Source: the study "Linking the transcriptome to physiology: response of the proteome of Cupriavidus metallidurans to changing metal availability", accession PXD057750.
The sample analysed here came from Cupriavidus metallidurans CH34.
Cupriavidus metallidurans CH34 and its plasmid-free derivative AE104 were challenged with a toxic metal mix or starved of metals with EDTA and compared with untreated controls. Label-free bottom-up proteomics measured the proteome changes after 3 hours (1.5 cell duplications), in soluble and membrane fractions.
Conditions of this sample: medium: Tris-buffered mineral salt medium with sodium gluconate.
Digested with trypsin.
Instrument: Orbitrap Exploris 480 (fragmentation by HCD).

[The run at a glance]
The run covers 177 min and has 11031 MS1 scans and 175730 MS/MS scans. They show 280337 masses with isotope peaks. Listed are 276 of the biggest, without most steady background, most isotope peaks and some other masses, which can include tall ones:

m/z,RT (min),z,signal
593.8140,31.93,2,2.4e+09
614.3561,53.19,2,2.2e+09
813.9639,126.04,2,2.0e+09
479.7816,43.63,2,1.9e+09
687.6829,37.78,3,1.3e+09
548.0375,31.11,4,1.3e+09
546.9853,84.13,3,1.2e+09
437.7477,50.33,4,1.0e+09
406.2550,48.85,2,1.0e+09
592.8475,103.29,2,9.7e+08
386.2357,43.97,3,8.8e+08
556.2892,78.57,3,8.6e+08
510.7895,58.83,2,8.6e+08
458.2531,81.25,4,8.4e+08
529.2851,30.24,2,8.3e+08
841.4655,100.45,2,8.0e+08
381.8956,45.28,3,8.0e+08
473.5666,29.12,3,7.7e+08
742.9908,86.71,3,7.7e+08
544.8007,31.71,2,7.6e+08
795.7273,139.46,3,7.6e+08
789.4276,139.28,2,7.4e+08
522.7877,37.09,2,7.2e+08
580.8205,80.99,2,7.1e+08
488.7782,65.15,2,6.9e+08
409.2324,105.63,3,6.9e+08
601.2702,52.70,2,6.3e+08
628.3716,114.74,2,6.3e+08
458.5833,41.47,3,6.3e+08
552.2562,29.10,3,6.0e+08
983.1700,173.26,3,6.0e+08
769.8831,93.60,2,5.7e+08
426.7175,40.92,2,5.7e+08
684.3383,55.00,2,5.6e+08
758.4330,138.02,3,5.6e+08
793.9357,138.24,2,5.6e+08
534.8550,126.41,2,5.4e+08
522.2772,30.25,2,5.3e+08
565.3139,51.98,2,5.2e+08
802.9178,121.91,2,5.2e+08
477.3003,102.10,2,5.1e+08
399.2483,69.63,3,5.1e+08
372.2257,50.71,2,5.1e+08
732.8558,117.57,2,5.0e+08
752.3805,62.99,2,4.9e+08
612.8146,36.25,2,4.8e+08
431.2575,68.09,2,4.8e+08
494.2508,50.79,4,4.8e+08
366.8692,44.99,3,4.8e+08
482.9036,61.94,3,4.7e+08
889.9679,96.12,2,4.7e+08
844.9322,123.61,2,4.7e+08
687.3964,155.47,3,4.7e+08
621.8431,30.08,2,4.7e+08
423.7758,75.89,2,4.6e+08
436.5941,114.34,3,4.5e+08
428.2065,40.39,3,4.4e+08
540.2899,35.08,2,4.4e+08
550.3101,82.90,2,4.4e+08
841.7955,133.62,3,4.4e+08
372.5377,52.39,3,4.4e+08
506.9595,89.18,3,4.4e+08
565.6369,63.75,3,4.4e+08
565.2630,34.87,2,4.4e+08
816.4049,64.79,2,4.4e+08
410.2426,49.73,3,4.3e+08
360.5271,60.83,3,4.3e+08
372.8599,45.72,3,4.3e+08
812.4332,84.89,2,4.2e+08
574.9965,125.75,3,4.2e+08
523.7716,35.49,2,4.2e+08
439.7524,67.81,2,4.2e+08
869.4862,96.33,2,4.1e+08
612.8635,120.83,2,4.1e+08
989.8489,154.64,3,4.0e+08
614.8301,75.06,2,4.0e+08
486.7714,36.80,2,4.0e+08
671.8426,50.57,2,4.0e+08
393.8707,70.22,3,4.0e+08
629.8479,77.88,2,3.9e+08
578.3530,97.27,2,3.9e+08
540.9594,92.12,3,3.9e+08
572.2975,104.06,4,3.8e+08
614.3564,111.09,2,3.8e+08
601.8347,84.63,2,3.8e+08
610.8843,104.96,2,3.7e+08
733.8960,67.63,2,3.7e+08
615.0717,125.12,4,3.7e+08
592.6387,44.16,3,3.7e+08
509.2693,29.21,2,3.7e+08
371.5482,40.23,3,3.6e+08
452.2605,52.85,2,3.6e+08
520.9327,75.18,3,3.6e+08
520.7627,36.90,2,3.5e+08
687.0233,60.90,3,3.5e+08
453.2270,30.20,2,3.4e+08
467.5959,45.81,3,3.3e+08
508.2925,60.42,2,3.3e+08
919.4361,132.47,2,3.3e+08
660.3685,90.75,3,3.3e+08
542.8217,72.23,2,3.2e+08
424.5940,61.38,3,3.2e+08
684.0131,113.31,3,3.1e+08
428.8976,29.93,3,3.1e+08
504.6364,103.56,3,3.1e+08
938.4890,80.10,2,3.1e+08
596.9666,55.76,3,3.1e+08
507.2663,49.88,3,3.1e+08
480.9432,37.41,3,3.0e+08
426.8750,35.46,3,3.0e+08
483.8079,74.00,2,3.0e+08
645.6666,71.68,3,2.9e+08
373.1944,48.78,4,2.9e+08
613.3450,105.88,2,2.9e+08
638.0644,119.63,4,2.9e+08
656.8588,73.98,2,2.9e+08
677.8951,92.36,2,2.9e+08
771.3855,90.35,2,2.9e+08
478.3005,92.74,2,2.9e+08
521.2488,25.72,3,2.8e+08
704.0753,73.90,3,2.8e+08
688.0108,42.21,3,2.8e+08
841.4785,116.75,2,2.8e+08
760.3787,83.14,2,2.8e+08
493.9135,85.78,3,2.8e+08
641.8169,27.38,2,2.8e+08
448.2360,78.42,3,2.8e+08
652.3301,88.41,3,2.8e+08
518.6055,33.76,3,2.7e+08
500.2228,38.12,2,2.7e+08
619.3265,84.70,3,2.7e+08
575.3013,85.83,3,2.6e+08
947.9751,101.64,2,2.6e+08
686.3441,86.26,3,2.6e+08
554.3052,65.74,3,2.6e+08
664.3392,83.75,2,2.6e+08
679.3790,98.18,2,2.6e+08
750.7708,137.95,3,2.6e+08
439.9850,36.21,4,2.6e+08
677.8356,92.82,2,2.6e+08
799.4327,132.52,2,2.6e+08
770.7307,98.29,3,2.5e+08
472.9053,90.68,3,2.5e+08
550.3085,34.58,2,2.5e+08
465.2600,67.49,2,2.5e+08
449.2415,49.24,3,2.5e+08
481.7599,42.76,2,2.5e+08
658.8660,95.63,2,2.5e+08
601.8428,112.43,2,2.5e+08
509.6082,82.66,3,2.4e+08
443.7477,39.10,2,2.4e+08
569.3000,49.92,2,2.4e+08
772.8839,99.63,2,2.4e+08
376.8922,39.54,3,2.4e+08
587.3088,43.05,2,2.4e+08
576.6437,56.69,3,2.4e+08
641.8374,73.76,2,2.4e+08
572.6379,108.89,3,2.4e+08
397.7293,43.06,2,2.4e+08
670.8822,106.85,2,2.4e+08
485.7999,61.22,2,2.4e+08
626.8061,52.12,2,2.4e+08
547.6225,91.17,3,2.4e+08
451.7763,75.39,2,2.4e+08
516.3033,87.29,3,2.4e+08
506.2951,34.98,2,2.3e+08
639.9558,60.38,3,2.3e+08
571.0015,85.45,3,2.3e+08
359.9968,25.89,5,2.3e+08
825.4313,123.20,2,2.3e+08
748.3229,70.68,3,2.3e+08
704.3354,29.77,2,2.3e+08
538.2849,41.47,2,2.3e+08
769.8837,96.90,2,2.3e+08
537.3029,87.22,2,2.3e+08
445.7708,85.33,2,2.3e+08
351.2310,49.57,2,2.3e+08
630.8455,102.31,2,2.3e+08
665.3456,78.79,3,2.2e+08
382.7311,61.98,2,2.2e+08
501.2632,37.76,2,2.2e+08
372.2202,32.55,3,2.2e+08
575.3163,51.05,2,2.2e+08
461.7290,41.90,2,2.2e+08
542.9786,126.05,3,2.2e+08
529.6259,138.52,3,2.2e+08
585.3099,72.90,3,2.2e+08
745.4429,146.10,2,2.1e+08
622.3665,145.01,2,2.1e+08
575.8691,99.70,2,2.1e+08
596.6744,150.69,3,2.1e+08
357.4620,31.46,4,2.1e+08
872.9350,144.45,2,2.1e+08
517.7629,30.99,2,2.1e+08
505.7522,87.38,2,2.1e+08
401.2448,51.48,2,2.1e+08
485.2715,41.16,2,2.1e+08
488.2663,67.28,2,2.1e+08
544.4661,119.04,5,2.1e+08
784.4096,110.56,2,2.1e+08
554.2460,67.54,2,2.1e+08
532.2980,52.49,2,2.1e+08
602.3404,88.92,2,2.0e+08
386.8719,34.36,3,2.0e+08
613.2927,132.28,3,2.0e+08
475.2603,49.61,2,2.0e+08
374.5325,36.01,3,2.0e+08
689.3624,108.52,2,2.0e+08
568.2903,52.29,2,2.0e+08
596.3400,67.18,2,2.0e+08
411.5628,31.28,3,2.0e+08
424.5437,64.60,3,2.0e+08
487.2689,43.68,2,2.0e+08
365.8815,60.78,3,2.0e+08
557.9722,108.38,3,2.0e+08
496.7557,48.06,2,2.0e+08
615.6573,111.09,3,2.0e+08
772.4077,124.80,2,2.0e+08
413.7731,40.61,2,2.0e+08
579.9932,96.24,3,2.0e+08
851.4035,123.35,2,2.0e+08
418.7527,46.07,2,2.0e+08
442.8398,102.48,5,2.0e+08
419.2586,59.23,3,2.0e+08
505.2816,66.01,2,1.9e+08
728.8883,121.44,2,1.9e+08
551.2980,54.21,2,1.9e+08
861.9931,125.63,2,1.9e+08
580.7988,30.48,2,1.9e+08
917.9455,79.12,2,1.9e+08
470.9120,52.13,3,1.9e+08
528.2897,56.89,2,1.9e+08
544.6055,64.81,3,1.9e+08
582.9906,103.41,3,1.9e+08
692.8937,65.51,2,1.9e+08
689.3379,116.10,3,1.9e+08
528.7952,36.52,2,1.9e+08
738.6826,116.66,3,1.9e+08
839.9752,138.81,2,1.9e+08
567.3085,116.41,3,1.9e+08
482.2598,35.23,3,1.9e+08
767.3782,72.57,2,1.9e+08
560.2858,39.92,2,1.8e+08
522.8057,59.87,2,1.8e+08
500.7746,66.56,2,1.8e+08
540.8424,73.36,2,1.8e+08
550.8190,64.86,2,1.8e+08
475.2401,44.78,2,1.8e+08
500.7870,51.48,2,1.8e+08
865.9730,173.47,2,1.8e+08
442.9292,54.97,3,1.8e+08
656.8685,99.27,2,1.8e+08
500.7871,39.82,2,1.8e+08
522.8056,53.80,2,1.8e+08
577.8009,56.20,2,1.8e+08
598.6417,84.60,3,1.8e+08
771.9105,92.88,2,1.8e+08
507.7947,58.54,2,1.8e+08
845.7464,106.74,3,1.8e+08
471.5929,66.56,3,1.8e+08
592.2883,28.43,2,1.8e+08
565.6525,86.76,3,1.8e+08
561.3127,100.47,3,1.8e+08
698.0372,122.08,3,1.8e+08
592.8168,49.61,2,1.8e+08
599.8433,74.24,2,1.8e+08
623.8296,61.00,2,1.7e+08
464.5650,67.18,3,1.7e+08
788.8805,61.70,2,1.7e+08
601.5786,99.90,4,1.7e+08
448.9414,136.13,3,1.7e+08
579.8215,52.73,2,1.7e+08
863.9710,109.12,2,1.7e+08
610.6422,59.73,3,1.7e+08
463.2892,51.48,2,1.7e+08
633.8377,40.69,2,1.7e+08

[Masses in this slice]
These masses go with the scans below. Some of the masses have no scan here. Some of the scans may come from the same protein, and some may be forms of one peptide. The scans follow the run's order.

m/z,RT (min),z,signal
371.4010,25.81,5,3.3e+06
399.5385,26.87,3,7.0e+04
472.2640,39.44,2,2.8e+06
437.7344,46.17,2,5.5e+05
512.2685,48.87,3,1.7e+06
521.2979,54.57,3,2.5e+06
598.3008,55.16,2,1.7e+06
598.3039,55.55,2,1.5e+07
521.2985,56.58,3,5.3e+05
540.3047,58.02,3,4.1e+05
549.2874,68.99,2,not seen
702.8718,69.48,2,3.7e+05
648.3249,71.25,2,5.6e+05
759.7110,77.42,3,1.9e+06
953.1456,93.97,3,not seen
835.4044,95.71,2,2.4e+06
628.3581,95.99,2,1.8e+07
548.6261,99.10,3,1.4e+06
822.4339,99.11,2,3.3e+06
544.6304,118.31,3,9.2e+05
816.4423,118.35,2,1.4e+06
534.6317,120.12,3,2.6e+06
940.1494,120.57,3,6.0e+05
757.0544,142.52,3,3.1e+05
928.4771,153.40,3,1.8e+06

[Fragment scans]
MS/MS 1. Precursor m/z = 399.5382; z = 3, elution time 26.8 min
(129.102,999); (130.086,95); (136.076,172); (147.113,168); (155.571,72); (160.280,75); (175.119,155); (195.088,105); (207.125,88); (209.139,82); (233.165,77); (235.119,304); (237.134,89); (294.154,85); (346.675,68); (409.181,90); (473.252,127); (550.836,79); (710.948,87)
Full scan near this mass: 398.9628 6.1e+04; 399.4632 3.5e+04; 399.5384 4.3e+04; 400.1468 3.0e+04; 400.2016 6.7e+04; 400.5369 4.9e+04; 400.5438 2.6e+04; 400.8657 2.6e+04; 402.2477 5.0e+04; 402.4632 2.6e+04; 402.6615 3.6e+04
Assignments: no ion series assigned
Proposed sequence: no confident match

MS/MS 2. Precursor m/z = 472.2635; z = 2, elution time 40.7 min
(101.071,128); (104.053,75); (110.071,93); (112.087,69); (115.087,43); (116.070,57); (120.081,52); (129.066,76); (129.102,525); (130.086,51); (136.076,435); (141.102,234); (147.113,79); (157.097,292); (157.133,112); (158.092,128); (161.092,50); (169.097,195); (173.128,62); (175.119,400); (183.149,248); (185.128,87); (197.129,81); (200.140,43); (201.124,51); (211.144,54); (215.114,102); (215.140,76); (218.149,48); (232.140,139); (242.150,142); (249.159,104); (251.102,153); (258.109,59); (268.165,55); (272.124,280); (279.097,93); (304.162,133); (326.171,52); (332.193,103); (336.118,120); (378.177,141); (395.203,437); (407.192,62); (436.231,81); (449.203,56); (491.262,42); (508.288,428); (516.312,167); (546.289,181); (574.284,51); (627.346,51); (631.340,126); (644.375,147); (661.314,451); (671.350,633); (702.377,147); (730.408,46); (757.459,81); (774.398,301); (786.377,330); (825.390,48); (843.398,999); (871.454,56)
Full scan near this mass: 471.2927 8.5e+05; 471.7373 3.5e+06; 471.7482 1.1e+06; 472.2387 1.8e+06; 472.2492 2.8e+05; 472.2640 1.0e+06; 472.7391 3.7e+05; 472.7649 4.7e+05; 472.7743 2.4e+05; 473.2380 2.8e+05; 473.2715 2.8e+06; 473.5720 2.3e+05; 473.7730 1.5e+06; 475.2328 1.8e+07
Assignments: 175.119 y1+ | 304.162 y2+ | 631.340 y5+ | 702.377 y6+ | 242.150 b2+ | 158.092 y1-NH3+ | 101.071 a1+ | 112.087 imm(R-NH3)
Proposed sequence: QLAVVEER
Match probability: 90%
From: Sensor protein (narX, Q1LLL1)
Likely also present: VGDYLYGR [z=2] - 157.097 b2+ | 232.140 y2+ | 272.124 b3+ | 395.203 y3+ | 508.288 y4+ | 671.350 y5+ | 786.377 y6+ | 843.398 y7+

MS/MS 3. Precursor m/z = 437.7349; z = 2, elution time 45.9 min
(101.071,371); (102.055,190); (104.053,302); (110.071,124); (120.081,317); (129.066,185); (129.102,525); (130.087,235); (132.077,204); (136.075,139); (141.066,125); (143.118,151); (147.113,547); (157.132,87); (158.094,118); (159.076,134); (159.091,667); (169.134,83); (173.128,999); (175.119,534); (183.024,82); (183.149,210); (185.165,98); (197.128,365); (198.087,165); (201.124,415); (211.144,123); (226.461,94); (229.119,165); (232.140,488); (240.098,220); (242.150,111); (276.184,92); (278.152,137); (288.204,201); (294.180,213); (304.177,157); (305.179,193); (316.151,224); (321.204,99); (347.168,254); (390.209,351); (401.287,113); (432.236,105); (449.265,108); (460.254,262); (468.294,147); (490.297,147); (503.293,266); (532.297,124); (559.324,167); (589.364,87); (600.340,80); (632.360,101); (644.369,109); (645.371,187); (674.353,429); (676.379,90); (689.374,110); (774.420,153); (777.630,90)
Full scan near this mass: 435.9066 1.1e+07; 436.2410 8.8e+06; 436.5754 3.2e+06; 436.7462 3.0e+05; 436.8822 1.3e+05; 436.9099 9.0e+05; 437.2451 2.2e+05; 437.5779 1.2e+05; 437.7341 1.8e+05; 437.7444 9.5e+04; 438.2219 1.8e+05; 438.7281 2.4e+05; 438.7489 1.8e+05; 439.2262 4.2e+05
Assignments: 175.119 y1+ | 232.140 y2+ | 347.168 y3+ | 460.254 y4+ | 559.324 y5+ | 674.353 y6+ | 201.124 b2+ | 316.151 b3+ | 158.094 y1-NH3+ | 173.128 a2+
Proposed sequence: SLDVLN(+0.98)GR
Match probability: 99%
From: Leucine/isoleucine/valine transporter subunit, ATP-binding component of ABC superfamily (livG5, Q1LHI4)

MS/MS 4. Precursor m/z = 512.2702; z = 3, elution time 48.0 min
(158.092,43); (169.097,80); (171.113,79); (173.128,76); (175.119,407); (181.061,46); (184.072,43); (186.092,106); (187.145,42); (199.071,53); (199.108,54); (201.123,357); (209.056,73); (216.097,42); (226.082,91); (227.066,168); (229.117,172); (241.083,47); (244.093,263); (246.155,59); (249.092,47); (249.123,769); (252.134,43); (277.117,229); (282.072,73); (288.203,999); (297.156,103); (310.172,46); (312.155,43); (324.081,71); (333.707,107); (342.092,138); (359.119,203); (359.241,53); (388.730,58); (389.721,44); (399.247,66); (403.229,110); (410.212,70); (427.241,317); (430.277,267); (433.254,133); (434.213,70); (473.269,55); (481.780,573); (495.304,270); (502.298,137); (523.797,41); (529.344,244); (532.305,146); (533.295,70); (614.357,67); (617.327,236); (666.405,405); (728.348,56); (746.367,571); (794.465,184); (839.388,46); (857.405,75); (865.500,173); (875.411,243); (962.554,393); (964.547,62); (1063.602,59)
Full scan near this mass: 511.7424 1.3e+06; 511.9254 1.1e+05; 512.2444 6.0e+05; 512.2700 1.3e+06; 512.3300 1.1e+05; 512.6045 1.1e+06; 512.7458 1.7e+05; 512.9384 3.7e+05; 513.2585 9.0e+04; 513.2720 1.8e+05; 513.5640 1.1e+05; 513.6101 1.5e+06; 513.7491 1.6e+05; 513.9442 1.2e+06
Assignments: 175.119 y1+ | 246.155 y2+ | 359.241 y3+ | 430.277 y4+ | 529.344 y5+ | 666.405 y6+ | 333.707 y6++ | 794.465 y7+ | 865.500 y8+ | 433.254 y8++ | 962.554 y9+ | 481.780 y9++ | 1063.602 y10+ | 532.305 y10++ | 244.093 b2+ | 359.119 b3+ | 158.092 y1-NH3+ | 473.269 y9-NH3++ | 226.082 b2-H2O+ | 227.066 b2-NH3+ | 342.092 b3-NH3+ | 216.097 a2+ | 169.097 int. PA | 171.113 int. VA | 199.108 int. TP | 201.123 int. DI-CO | 229.117 int. DI | 297.156 int. PAQ | 434.213 int. PAQH
Proposed sequence: DQDITPAQHVALAR
Match probability: 99%
From: Taurine dioxygenase, 2-oxoglutarate-dependent (tauD, Q1LAZ4)
Likely also present: FEEDVDIR [z=2] - 277.117 b2+ | 288.203 y2+ | 403.229 y3+ | 502.298 y4+ | 617.327 y5+ | 746.367 y6+ | 875.411 y7+

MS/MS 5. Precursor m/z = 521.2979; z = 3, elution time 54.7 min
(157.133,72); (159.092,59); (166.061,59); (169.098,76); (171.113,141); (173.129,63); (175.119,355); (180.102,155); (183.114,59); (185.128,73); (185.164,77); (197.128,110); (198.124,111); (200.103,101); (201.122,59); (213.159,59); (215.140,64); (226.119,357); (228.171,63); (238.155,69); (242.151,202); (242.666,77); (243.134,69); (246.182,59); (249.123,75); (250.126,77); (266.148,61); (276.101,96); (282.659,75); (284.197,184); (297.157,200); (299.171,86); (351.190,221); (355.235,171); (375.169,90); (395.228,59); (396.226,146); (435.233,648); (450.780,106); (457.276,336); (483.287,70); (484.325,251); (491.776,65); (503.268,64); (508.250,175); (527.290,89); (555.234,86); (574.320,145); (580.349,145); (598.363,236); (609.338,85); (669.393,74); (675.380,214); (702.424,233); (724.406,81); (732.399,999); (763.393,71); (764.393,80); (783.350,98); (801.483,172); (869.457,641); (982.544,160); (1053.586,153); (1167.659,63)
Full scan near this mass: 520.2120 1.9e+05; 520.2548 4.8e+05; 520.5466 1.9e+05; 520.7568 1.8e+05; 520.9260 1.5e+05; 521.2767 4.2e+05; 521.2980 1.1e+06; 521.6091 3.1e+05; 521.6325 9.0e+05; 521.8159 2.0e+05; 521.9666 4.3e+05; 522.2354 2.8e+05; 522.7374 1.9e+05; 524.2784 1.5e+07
Assignments: 175.119 y1+ | 675.380 y7+ | 732.399 y8+ | 869.457 y9+ | 435.233 y9++ | 982.544 y10+ | 491.776 y10++ | 1053.586 y11+ | 527.290 y11++ | 226.119 b2+ | 297.157 b3+ | 396.226 b4+ | 580.349 b6+ | 724.406 y15-NH3++ | 198.124 a2+ | 157.133 int. IA-CO | 171.113 int. AV | 185.128 int. IA | 185.164 int. VI-CO | 197.128 int. TI-H2O | 200.103 int. QA | 213.159 int. VI | 215.140 int. TI | 284.197 int. AVI | 299.171 int. QAV | 355.235 int. AVIA
Proposed sequence: PQAVIAIHGGAGTITR
Match probability: 99%
From: Isoaspartyl peptidase (ansB, Q1LNI7)

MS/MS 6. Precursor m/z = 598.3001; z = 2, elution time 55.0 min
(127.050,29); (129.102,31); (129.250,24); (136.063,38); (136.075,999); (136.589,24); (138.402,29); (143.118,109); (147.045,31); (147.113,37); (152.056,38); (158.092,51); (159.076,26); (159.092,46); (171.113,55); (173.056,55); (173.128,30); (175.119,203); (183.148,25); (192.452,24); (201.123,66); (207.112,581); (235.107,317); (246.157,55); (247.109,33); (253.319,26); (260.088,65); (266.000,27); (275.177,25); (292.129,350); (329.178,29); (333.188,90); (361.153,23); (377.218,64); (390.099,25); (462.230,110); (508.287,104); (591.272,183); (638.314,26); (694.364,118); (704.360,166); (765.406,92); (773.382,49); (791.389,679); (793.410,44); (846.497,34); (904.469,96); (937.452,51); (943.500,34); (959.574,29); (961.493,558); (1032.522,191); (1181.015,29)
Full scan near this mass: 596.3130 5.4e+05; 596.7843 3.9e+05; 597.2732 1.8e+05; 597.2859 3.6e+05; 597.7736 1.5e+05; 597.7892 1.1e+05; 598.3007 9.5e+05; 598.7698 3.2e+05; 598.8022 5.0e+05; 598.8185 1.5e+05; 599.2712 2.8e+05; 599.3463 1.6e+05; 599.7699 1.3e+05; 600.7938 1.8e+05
Assignments: 175.119 y1+ | 246.157 y2+ | 333.188 y3+ | 462.230 y4+ | 591.272 y5+ | 704.360 y6+ | 791.389 y7+ | 904.469 y8+ | 961.493 y9+ | 1032.522 y10+ | 235.107 b2+ | 292.129 b3+ | 158.092 y1-NH3+ | 773.382 y7-H2O+ | 207.112 a2+ | 143.118 int. GL-CO | 159.076 int. SA | 171.113 int. GL | 173.128 int. LS-CO | 201.123 int. LS | 136.075 imm(Y)
Proposed sequence: YAGLSLEESAR
Match probability: 99%
From: Isoaspartyl peptidase (ansB, Q1LNI7)
Likely also present: DGSGDAWYVAR [z=2] - 173.056 b2+ | 260.088 b3+ | 508.287 y4+ | 694.364 y5+ | 765.406 y6+ | 937.452 y8+

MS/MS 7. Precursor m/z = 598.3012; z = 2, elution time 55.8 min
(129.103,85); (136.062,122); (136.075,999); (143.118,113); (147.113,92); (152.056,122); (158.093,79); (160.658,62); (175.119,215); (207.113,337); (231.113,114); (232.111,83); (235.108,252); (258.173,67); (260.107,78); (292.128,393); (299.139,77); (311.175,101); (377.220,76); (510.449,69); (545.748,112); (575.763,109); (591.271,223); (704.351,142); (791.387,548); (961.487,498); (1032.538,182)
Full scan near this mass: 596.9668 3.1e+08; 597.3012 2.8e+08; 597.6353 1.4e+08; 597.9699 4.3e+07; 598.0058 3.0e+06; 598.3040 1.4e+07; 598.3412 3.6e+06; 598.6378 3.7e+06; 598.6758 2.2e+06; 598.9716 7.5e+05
Same precursor as scan 6. Shared peaks include that scan's b2+, b3+, y1+, y5+, y6+, y7+, y9+ and y10+.
Assignments: 175.119 y1+ | 591.271 y5+ | 704.351 y6+ | 791.387 y7+ | 961.487 y9+ | 1032.538 y10+ | 235.108 b2+ | 292.128 b3+ | 158.093 y1-NH3+ | 207.113 a2+ | 136.075 imm(Y)
Proposed sequence: YAGLSLEESAR
Match probability: 99%
From: Isoaspartyl peptidase (ansB, Q1LNI7)

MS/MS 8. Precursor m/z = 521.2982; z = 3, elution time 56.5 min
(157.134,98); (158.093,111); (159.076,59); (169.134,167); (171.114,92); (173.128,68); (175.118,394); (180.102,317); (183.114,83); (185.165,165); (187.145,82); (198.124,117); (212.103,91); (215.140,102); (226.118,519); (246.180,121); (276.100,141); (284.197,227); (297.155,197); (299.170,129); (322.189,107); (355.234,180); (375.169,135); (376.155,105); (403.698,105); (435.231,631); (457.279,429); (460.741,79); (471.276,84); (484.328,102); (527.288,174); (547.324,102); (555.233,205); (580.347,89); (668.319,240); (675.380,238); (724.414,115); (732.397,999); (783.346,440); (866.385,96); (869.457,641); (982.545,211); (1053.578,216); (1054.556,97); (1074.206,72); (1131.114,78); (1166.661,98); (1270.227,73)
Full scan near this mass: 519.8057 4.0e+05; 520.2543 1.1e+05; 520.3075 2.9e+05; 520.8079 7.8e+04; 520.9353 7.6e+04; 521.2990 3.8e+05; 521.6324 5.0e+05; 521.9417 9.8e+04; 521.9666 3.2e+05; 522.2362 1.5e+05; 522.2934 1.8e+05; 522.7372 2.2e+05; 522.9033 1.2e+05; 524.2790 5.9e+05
The same precursor as scan 5, but 2 min later. The peaks in common include scan 5's y1+, y7+, y8+, y9+, y9++, y10+, y11+ and y11++.
Assignments: 175.118 y1+ | 547.324 y5+ | 675.380 y7+ | 732.397 y8+ | 869.457 y9+ | 435.231 y9++ | 982.545 y10+ | 1053.578 y11+ | 527.288 y11++ | 1166.661 y12+ | 226.118 b2+ | 297.155 b3+ | 580.347 b6+ | 158.093 y1-NH3+ | 198.124 a2+ | 159.076 int. GT | 171.114 int. AV | 187.145 int. TI-CO | 215.140 int. TI | 284.197 int. AVI | 299.170 int. QAV | 322.189 int. AIH | 355.234 int. AVIA
Proposed sequence: PQAVIAIHGGAGTITR
Match probability: 99%
From: Isoaspartyl peptidase (ansB, Q1LNI7)
Likely also present: LM(+15.99)DLGC(+57.02)YR [z=2] - 376.155 b3+ | 555.233 y4+ | 668.319 y5+ | 783.346 y6+

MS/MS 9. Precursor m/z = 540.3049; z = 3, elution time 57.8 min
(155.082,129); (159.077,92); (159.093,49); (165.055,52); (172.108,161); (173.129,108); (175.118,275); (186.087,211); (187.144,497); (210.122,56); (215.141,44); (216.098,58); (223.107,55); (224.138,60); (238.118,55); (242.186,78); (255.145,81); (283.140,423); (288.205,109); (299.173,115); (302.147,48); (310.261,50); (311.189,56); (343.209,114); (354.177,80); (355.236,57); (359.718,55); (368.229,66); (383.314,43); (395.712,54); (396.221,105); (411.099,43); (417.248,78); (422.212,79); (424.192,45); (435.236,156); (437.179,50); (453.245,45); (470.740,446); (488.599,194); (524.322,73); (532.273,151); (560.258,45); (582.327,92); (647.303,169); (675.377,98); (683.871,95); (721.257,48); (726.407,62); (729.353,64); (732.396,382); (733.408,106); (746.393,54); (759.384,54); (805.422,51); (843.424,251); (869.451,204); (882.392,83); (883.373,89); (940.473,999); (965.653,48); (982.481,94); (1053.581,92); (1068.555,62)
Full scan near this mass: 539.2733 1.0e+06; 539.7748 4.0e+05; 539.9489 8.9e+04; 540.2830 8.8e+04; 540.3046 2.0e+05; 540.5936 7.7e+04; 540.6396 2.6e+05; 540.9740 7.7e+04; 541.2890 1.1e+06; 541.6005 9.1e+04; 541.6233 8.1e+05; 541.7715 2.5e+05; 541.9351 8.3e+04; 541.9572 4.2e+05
Relative to scan 8, the neutral mass is about 57.02 Da heavier. Recurring here: scan 8's y1+, y7+, y8+, y9+, y9++ and y11+. Shifted by that mass: that scan's b2+ to 283.140, b3+ to 354.177.
Assignments: 175.118 y1+ | 675.377 y7+ | 732.396 y8+ | 869.451 y9+ | 435.236 y9++ | 1053.581 y11+ | 155.082 b1+ | 283.140 b2+ | 354.177 b3+ | 453.245 b4+ | 255.145 a2+ | 186.087 int. GGA | 299.173 int. QAV | 355.236 int. AVIA
Proposed sequence: (+57.02)-PQAVIAIHGGAGTITR
Match probability: 80%
From: Isoaspartyl peptidase (ansB, Q1LNI7), if the peptide is right

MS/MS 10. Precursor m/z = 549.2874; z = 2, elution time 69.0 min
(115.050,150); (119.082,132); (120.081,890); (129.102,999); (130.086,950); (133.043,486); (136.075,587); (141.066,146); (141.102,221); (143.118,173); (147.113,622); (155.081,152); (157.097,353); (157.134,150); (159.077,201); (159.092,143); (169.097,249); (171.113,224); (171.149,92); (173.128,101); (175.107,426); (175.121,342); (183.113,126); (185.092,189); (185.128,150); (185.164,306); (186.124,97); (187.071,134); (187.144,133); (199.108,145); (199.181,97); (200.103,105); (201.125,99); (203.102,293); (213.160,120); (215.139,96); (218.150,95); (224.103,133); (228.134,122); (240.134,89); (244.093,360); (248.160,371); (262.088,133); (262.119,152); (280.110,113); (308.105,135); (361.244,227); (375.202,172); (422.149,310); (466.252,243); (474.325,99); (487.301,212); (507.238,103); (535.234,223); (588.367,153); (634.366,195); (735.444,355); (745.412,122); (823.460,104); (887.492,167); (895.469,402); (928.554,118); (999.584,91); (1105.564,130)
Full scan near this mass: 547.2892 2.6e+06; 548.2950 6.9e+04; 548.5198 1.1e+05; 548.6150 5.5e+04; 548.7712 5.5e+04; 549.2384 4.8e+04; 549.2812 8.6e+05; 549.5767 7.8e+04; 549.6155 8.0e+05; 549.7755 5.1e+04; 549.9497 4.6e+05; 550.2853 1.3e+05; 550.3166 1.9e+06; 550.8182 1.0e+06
Assignments: 147.113 y1+ | 248.160 y2+ | 361.244 y3+ | 474.325 y4+ | 588.367 y5+ | 735.444 y6+ | 895.469 y7+ | 203.102 b2+ | 129.102 y1-H2O+ | 130.086 y1-NH3+ | 185.092 b2-H2O+ | 175.107 a2+ | 375.202 int. FNL | 422.149 int. C(+57.02)FN | 535.234 int. C(+57.02)FNL | 120.081 imm(F) | 133.043 imm(C(cam))
Proposed sequence: TTC(+57.02)FNLLTK
Match probability: 99%
From: Leucine/isoleucine/valine transporter subunit, ATP-binding component of ABC superfamily (livG5, Q1LHI4)

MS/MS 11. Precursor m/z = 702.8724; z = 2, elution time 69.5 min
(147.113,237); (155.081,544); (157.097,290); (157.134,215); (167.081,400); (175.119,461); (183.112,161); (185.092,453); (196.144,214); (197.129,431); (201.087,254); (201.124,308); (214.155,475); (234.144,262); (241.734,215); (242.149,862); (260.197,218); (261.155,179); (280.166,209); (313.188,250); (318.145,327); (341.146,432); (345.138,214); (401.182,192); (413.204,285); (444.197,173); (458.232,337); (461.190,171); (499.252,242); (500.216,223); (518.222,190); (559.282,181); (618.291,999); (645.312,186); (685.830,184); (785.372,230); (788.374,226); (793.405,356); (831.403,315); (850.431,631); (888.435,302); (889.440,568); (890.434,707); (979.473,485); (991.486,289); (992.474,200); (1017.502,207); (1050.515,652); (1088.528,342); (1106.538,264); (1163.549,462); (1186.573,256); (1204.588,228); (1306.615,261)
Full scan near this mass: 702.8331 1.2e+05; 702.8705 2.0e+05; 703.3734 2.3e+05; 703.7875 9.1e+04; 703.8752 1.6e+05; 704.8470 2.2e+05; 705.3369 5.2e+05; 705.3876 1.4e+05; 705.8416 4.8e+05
Assignments: 147.113 y1+ | 234.144 y2+ | 793.405 y7+ | 850.431 y8+ | 979.473 y9+ | 1050.515 y10+ | 242.149 b3+ | 214.155 a3+ | 318.145 int. GPY
Proposed sequence: GAILAEGPYAEVSK
Match probability: 99%
From: Leucine/isoleucine/valine transporter subunit, ATP-binding component of ABC superfamily (livG5, Q1LHI4)

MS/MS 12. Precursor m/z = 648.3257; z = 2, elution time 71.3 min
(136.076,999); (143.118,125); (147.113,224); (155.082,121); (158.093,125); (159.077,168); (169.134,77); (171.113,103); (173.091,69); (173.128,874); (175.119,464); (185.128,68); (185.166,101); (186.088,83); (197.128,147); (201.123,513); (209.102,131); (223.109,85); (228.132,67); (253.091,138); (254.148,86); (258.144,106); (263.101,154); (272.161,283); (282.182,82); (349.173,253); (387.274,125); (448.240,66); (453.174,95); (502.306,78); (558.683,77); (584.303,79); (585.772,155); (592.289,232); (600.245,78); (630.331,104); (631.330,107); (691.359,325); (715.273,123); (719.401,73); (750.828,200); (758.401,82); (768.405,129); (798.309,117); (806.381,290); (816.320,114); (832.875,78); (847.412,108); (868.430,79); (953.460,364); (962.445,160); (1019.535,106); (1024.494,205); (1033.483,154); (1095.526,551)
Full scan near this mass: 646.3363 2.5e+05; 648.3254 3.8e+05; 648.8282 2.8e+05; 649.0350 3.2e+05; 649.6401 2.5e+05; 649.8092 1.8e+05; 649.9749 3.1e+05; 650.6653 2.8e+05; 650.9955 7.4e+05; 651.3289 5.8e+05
Assignments: 175.119 y1+ | 592.289 y5+ | 691.359 y6+ | 806.381 y7+ | 953.460 y8+ | 1024.494 y9+ | 1095.526 y10+ | 201.123 b2+ | 272.161 b3+ | 158.093 y1-NH3+ | 254.148 b3-H2O+ | 173.128 a2+ | 143.118 int. VA-CO | 159.077 int. SA | 171.113 int. VA | 258.144 int. VSA | 263.101 int. FD
Proposed sequence: TVAAFDVSAQMR
Match probability: 99%
From: Isoaspartyl peptidase (ansB, Q1LNI7)

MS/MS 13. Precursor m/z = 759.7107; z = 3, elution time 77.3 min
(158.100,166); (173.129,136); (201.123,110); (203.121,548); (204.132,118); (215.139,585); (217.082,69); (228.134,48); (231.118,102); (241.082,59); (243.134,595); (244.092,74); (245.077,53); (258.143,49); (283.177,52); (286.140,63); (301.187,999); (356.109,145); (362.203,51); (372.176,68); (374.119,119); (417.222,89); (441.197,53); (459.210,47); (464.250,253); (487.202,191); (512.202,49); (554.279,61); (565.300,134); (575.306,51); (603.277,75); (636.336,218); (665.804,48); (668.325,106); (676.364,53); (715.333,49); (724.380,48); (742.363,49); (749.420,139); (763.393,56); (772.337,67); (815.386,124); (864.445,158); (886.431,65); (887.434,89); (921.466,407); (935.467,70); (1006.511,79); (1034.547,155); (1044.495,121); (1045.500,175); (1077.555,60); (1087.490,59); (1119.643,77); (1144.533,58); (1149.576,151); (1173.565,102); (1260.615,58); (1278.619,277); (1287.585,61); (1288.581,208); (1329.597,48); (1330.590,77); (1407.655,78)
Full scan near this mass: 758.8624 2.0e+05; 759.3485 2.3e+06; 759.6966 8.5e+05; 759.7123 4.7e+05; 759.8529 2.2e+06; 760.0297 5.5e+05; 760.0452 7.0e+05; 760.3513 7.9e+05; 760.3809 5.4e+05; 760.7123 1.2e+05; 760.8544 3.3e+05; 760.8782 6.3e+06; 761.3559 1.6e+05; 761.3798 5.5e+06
Assignments: 362.203 y3+ | 575.306 y6+ | 676.364 y7+ | 763.393 y8+ | 864.445 y9+ | 935.467 y10+ | 1006.511 y11+ | 1077.555 y12+ | 201.123 b2+ | 258.143 b3+ | 1087.490 b12+ | 173.129 a2+
Proposed sequence: TVGAVAC(+57.02)DAAGNLAAATSTGGVTNK
Match probability: 90%
From: Isoaspartyl peptidase (ansB, Q1LNI7)

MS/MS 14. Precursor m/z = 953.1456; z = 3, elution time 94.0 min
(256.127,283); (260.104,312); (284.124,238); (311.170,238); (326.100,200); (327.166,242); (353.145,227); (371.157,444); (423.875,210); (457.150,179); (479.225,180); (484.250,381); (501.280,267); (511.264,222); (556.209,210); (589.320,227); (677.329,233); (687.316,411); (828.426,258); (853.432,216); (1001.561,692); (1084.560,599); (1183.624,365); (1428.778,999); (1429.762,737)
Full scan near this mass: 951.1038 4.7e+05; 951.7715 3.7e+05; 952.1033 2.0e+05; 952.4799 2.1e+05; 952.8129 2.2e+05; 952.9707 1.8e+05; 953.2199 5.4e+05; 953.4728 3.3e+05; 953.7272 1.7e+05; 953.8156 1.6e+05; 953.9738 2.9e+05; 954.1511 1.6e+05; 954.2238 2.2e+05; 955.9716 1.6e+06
Assignments: no ion series assigned
Proposed sequence: no peptide assigned

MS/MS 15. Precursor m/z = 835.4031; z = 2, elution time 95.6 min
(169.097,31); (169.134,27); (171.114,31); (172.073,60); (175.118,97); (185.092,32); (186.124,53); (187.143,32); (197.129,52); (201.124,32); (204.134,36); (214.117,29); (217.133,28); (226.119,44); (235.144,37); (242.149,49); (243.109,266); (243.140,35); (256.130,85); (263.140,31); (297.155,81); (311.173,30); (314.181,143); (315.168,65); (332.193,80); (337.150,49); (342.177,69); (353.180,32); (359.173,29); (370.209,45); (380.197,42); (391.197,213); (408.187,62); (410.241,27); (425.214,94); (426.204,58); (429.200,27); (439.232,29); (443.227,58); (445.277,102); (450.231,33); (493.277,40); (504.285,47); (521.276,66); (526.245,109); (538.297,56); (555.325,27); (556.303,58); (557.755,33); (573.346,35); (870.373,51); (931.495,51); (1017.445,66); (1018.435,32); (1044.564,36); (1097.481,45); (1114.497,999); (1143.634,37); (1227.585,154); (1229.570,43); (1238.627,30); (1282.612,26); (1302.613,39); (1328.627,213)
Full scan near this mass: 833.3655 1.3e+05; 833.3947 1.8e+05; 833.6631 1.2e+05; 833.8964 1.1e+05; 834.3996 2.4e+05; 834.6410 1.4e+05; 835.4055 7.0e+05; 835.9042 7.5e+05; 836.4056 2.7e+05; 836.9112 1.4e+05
Assignments: 175.118 y1+ | 526.245 y4+ | 870.373 y7+ | 1017.445 y8+ | 1114.497 y9+ | 557.755 y9++ | 1227.585 y10+ | 1328.627 y11+ | 243.109 b3+ | 342.177 b4+ | 443.227 b5+ | 556.303 b6+ | 1097.481 y9-NH3+ | 425.214 b5-H2O+ | 426.204 b5-NH3+ | 538.297 b6-H2O+ | 314.181 a4+ | 172.073 int. GN | 186.124 int. NV-CO | 201.124 int. VT | 214.117 int. NV | 297.155 int. NVT-H2O | 315.168 int. NVT | 359.173 int. PFN
Proposed sequence: AGNVTLPFNTEGMYR
Match probability: 99%
From: Isoaspartyl peptidase (ansB, Q1LNI7)

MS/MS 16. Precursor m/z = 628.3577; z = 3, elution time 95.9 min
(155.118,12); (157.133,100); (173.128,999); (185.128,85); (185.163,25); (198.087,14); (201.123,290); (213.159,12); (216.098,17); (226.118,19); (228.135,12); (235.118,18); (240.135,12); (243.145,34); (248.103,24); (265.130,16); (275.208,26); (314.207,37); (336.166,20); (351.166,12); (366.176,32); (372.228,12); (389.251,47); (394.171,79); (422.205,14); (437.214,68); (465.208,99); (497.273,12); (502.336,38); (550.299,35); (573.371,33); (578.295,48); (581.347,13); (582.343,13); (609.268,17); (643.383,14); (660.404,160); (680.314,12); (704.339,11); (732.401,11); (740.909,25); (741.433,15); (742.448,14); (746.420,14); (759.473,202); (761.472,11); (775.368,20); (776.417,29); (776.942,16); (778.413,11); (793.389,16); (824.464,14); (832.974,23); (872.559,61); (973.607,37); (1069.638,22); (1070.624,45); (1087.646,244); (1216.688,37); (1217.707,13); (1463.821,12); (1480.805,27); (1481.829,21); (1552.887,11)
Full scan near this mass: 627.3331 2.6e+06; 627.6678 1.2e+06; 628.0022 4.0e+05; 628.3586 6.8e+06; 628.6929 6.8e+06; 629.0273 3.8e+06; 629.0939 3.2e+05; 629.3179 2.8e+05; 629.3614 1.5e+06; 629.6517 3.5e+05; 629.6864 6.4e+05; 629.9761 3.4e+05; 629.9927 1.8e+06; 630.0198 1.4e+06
Assignments: no ion series assigned
Proposed sequence: unassigned

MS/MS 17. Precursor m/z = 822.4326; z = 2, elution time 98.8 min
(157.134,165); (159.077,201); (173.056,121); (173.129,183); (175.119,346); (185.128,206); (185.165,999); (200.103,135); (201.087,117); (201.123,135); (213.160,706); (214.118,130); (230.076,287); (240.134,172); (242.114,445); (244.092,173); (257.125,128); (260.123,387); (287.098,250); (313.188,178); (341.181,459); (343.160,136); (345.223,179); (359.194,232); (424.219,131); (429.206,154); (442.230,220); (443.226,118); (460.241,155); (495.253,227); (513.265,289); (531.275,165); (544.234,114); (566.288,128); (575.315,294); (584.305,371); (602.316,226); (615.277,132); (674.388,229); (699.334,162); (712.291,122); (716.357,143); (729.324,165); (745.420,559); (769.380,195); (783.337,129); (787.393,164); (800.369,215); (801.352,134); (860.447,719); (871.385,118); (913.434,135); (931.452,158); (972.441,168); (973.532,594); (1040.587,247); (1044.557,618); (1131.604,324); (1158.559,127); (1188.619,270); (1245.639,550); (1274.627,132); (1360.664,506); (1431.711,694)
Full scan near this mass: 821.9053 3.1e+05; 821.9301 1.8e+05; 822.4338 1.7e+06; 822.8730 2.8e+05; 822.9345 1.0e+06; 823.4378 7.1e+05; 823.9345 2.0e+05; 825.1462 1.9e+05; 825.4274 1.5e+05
Assignments: 175.119 y1+ | 345.223 y3+ | 575.315 y5+ | 674.388 y6+ | 745.420 y7+ | 860.447 y8+ | 973.532 y9+ | 1044.557 y10+ | 1131.604 y11+ | 1188.619 y12+ | 1245.639 y13+ | 1360.664 y14+ | 1431.711 y15+ | 716.357 y15++ | 213.160 b2+ | 513.265 b6+ | 495.253 b6-H2O+ | 185.165 a2+ | 157.134 int. LA-CO | 159.077 int. SA | 173.056 int. DG | 173.129 int. VT-CO | 185.128 int. LA | 201.087 int. EA | 201.123 int. VT | 230.076 int. DGG | 244.092 int. ADG
Proposed sequence: VLADGGSALDAVTEAVR
Match probability: 99%
From: Isoaspartyl peptidase (ansB, Q1LNI7)

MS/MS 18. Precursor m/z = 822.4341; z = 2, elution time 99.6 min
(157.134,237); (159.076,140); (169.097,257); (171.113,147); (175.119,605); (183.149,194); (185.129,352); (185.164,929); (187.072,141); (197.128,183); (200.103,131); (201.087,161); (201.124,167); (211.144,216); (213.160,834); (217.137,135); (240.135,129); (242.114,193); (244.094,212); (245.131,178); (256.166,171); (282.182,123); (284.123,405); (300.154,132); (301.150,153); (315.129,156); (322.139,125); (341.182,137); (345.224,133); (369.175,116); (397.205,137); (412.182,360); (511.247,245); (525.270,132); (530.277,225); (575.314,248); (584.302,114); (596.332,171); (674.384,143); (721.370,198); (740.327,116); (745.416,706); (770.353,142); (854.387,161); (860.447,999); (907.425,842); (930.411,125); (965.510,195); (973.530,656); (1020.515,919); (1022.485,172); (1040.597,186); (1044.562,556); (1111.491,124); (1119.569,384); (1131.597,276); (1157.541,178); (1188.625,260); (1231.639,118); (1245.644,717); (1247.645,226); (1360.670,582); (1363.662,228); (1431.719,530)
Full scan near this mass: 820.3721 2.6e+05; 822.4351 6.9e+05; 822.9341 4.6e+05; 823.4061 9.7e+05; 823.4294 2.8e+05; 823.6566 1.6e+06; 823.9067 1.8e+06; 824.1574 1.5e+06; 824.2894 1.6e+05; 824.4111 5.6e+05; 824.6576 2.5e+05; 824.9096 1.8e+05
Same precursor as scan 17. Shared peaks include scan 17's y7+, y8+, y9+, y10+, y11+, y12+, y13+ and y14+.
Assignments: 175.119 y1+ | 345.224 y3+ | 575.314 y5+ | 674.384 y6+ | 745.416 y7+ | 860.447 y8+ | 973.530 y9+ | 1044.562 y10+ | 1131.597 y11+ | 1188.625 y12+ | 1245.644 y13+ | 1360.670 y14+ | 213.160 b2+ | 185.164 a2+ | 157.134 int. LA-CO | 159.076 int. SA | 171.113 int. AV | 185.129 int. LA | 187.072 int. AD | 201.087 int. EA | 201.124 int. VT | 244.094 int. ADG | 300.154 int. LAD
Proposed sequence: VLADGGSALDAVTEAVR
Match probability: 99%
From: Isoaspartyl peptidase (ansB, Q1LNI7)

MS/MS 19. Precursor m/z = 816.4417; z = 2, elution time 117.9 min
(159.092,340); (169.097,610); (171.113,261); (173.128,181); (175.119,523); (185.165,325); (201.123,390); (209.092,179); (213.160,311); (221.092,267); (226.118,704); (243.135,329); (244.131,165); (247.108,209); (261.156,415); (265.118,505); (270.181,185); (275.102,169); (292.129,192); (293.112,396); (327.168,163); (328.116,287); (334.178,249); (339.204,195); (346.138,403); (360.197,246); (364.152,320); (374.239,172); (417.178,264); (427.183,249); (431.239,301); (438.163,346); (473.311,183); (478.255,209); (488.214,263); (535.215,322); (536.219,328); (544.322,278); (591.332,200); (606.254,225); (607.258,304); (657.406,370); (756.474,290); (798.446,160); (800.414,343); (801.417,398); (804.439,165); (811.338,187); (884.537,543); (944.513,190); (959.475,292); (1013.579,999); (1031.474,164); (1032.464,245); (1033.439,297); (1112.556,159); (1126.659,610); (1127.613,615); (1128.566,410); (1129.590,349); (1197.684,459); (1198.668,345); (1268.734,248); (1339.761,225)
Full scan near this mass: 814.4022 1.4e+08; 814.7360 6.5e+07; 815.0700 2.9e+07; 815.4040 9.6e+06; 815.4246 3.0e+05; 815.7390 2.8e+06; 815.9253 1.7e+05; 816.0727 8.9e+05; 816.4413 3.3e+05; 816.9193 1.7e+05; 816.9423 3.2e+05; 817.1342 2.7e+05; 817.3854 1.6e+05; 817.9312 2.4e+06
Assignments: 175.119 y1+ | 360.197 y3+ | 431.239 y4+ | 544.322 y5+ | 657.406 y6+ | 756.474 y7+ | 884.537 y8+ | 1013.579 y9+ | 1126.659 y10+ | 1197.684 y11+ | 1268.734 y12+ | 1339.761 y13+ | 293.112 b2+ | 364.152 b3+ | 275.102 b2-H2O+ | 346.138 b3-H2O+ | 417.178 b4-H2O+ | 488.214 b5-H2O+ | 265.118 a2+
Proposed sequence: EYAAALEQVLLAGQR
Match probability: 99%
From: Isoaspartyl peptidase (ansB, Q1LNI7)

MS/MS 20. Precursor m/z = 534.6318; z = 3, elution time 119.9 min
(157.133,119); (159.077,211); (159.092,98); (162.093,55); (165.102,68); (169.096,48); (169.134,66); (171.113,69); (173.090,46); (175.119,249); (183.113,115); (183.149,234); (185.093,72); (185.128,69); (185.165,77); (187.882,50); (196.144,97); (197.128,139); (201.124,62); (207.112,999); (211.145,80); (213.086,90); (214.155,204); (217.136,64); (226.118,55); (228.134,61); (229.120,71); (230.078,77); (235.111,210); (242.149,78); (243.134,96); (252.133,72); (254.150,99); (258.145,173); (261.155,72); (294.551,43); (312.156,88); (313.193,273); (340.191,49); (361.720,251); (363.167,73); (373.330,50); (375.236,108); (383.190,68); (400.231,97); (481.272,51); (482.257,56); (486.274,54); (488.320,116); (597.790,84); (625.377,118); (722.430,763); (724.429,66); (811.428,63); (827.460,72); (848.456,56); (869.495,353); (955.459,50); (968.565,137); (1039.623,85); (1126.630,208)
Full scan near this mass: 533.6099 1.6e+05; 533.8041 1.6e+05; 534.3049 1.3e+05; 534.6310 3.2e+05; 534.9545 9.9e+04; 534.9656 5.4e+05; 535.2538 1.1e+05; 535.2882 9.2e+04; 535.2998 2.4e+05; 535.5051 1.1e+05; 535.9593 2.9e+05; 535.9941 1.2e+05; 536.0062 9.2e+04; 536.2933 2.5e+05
Assignments: 175.119 y1+ | 375.236 y3+ | 488.320 y4+ | 625.377 y5+ | 313.193 y5++ | 722.430 y6+ | 361.720 y6++ | 869.495 y7+ | 968.565 y8+ | 1039.623 y9+ | 1126.630 y10+ | 235.111 b2+ | 363.167 b3+ | 207.112 a2+ | 159.077 int. SA | 171.113 int. AV | 183.113 int. IS-H2O | 201.124 int. IS | 214.155 int. QI-CO | 242.149 int. QI | 258.145 int. SAV
Proposed sequence: SFQISAVFPHLTVR
Match probability: 99%
From: Leucine/isoleucine/valine transporter subunit, ATP-binding component of ABC superfamily (livG5, Q1LHI4)

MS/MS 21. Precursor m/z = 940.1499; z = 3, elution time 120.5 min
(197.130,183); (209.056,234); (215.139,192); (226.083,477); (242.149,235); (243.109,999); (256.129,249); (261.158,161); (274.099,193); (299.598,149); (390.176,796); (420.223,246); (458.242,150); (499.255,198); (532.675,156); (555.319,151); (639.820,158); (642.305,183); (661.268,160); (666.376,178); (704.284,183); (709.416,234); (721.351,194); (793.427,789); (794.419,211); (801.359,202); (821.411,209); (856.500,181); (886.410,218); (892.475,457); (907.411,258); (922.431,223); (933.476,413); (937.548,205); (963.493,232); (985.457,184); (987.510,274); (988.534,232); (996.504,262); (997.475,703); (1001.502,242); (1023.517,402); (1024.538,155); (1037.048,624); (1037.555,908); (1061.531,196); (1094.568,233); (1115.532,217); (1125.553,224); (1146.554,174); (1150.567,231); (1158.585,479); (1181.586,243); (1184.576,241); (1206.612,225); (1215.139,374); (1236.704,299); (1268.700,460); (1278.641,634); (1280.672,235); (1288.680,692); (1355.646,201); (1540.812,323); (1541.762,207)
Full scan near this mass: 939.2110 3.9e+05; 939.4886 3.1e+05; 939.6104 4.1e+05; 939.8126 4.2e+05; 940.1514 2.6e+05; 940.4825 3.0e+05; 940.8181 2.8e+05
Assignments: 793.427 y7+ | 892.475 y8+ | 1023.517 y9+ | 1181.586 y11+ | 1278.641 y12+ | 639.820 y12++ | 987.510 y18++ | 1037.048 y19++ | 1094.568 y20++ | 1158.585 y21++ | 1215.139 y22++ | 1288.680 y23++ | 243.109 b2+ | 390.176 b3+ | 1001.502 b8+ | 1540.812 b13+ | 226.083 b2-NH3+ | 1206.612 b22-H2O++ | 197.130 int. TL-H2O | 215.139 int. TL | 242.149 int. IQ | 256.129 int. PGT | 261.158 int. FI | 1037.555 y19++ iso1
Proposed sequence: NQFIQDVRPIQSNPGTMVGEAFTLR
Match probability: 99%
From: Dimethylmenaquinone methyltransferase-like protein (Rmet_5272, Q1LCJ5)

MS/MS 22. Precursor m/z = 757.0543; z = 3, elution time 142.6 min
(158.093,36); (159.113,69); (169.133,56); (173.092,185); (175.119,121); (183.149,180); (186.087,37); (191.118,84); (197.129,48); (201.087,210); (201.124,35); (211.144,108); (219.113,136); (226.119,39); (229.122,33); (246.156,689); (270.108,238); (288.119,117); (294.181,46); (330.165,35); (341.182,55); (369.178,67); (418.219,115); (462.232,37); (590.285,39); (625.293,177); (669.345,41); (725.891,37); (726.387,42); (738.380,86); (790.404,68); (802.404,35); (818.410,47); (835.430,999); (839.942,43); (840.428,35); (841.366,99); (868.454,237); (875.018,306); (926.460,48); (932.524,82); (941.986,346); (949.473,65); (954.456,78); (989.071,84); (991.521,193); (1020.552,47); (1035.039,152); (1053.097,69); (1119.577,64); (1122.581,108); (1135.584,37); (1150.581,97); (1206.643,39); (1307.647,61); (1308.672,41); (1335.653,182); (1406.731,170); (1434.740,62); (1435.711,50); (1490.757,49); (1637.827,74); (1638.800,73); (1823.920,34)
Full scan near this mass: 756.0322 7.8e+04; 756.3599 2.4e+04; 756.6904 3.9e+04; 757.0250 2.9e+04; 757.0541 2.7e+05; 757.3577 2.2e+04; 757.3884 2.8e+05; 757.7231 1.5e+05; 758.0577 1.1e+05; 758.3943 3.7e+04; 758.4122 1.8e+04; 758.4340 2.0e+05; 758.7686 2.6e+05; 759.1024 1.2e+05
Assignments: no ion series assigned
Proposed sequence: unknown

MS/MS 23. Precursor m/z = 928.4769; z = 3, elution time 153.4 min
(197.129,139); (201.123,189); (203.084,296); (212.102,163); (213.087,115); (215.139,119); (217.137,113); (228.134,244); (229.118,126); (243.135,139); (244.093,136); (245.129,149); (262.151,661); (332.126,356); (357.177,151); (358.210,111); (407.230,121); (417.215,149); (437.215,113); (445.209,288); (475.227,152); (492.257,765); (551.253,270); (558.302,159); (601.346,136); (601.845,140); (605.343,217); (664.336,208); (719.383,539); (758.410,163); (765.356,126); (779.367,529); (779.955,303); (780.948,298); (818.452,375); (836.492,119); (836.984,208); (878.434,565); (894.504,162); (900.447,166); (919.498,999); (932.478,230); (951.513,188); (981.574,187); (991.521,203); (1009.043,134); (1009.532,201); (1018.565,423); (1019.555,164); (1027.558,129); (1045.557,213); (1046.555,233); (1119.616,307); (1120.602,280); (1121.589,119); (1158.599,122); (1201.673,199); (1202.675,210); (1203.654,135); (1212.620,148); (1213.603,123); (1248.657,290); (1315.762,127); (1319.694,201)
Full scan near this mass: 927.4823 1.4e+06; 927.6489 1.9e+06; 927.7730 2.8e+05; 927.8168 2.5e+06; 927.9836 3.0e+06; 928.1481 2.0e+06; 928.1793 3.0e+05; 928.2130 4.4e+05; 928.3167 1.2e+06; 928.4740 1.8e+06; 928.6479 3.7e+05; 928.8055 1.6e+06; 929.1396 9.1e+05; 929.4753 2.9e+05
Assignments: 492.257 y4+ | 605.343 y5+ | 719.383 y6+ | 818.452 y7+ | 919.498 y8+ | 1018.565 y9+ | 1119.616 y10+ | 1248.657 y11+ | 1319.694 y12+ | 991.521 y18++ | 203.084 b2+ | 332.126 b3+ | 445.209 b4+ | 558.302 b5+ | 900.447 b8+ | 475.227 y4-NH3+ | 417.215 a4+ | 357.177 int. LDQ
Proposed sequence: AMELLDQVGLTEYAETVTVNLPYGR isolated at M+1
Match probability: 90%
From: Leucine/isoleucine/valine transporter subunit, ATP-binding component of ABC superfamily (livG5, Q1LHI4)

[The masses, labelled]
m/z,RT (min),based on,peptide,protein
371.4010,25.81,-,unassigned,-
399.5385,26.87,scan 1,unassigned,-
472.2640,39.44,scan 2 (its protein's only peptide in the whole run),QLAVVEER,narX (rests on one peptide)
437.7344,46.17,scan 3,SLDVLN(+0.98)GR,livG5
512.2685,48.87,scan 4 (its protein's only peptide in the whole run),DQDITPAQHVALAR,tauD (rests on one peptide)
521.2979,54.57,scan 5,PQAVIAIHGGAGTITR,ansB
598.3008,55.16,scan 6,YAGLSLEESAR,ansB
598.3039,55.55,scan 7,YAGLSLEESAR,ansB
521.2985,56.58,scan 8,PQAVIAIHGGAGTITR,ansB
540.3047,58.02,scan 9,(+57.02)-PQAVIAIHGGAGTITR (uncertain),"ansB, if the peptide is right"
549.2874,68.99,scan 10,TTC(+57.02)FNLLTK,livG5
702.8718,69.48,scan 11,GAILAEGPYAEVSK,livG5
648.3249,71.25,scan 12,TVAAFDVSAQMR,ansB
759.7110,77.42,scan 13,TVGAVAC(+57.02)DAAGNLAAATSTGGVTNK,ansB
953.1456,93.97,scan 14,unassigned,-
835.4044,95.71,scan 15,AGNVTLPFNTEGMYR,ansB
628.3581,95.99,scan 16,unassigned,-
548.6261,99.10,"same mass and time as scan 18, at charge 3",VLADGGSALDAVTEAVR,ansB
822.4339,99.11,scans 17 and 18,VLADGGSALDAVTEAVR,ansB
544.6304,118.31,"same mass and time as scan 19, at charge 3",EYAAALEQVLLAGQR,ansB
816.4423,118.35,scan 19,EYAAALEQVLLAGQR,ansB
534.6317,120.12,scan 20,SFQISAVFPHLTVR,livG5
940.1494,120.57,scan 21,NQFIQDVRPIQSNPGTMVGEAFTLR,Dimethylmenaquinone methyltransferase-like protein (Q1LCJ5)
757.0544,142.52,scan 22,unassigned,-
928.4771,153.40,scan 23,AMELLDQVGLTEYAETVTVNLPYGR isolated at M+1,livG5

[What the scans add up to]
- Scans 3, 10, 11, 20 and 23: 5 peptides of Leucine/isoleucine/valine transporter subunit, ATP-binding component of ABC superfamily (livG5, Q1LHI4). These scans cover residues 46-54, 86-99, 122-154 and 224-237 of its 257 residues.
- Scans 5, 6, 7, 8, 12, 13, 15, 17, 18 and 19: 7 peptides of Isoaspartyl peptidase (ansB, Q1LNI7). These scans cover residues 2-17, 27-58, 190-214, 249-271 and 293-307 of its 322 residues. Scan 9 may belong here too.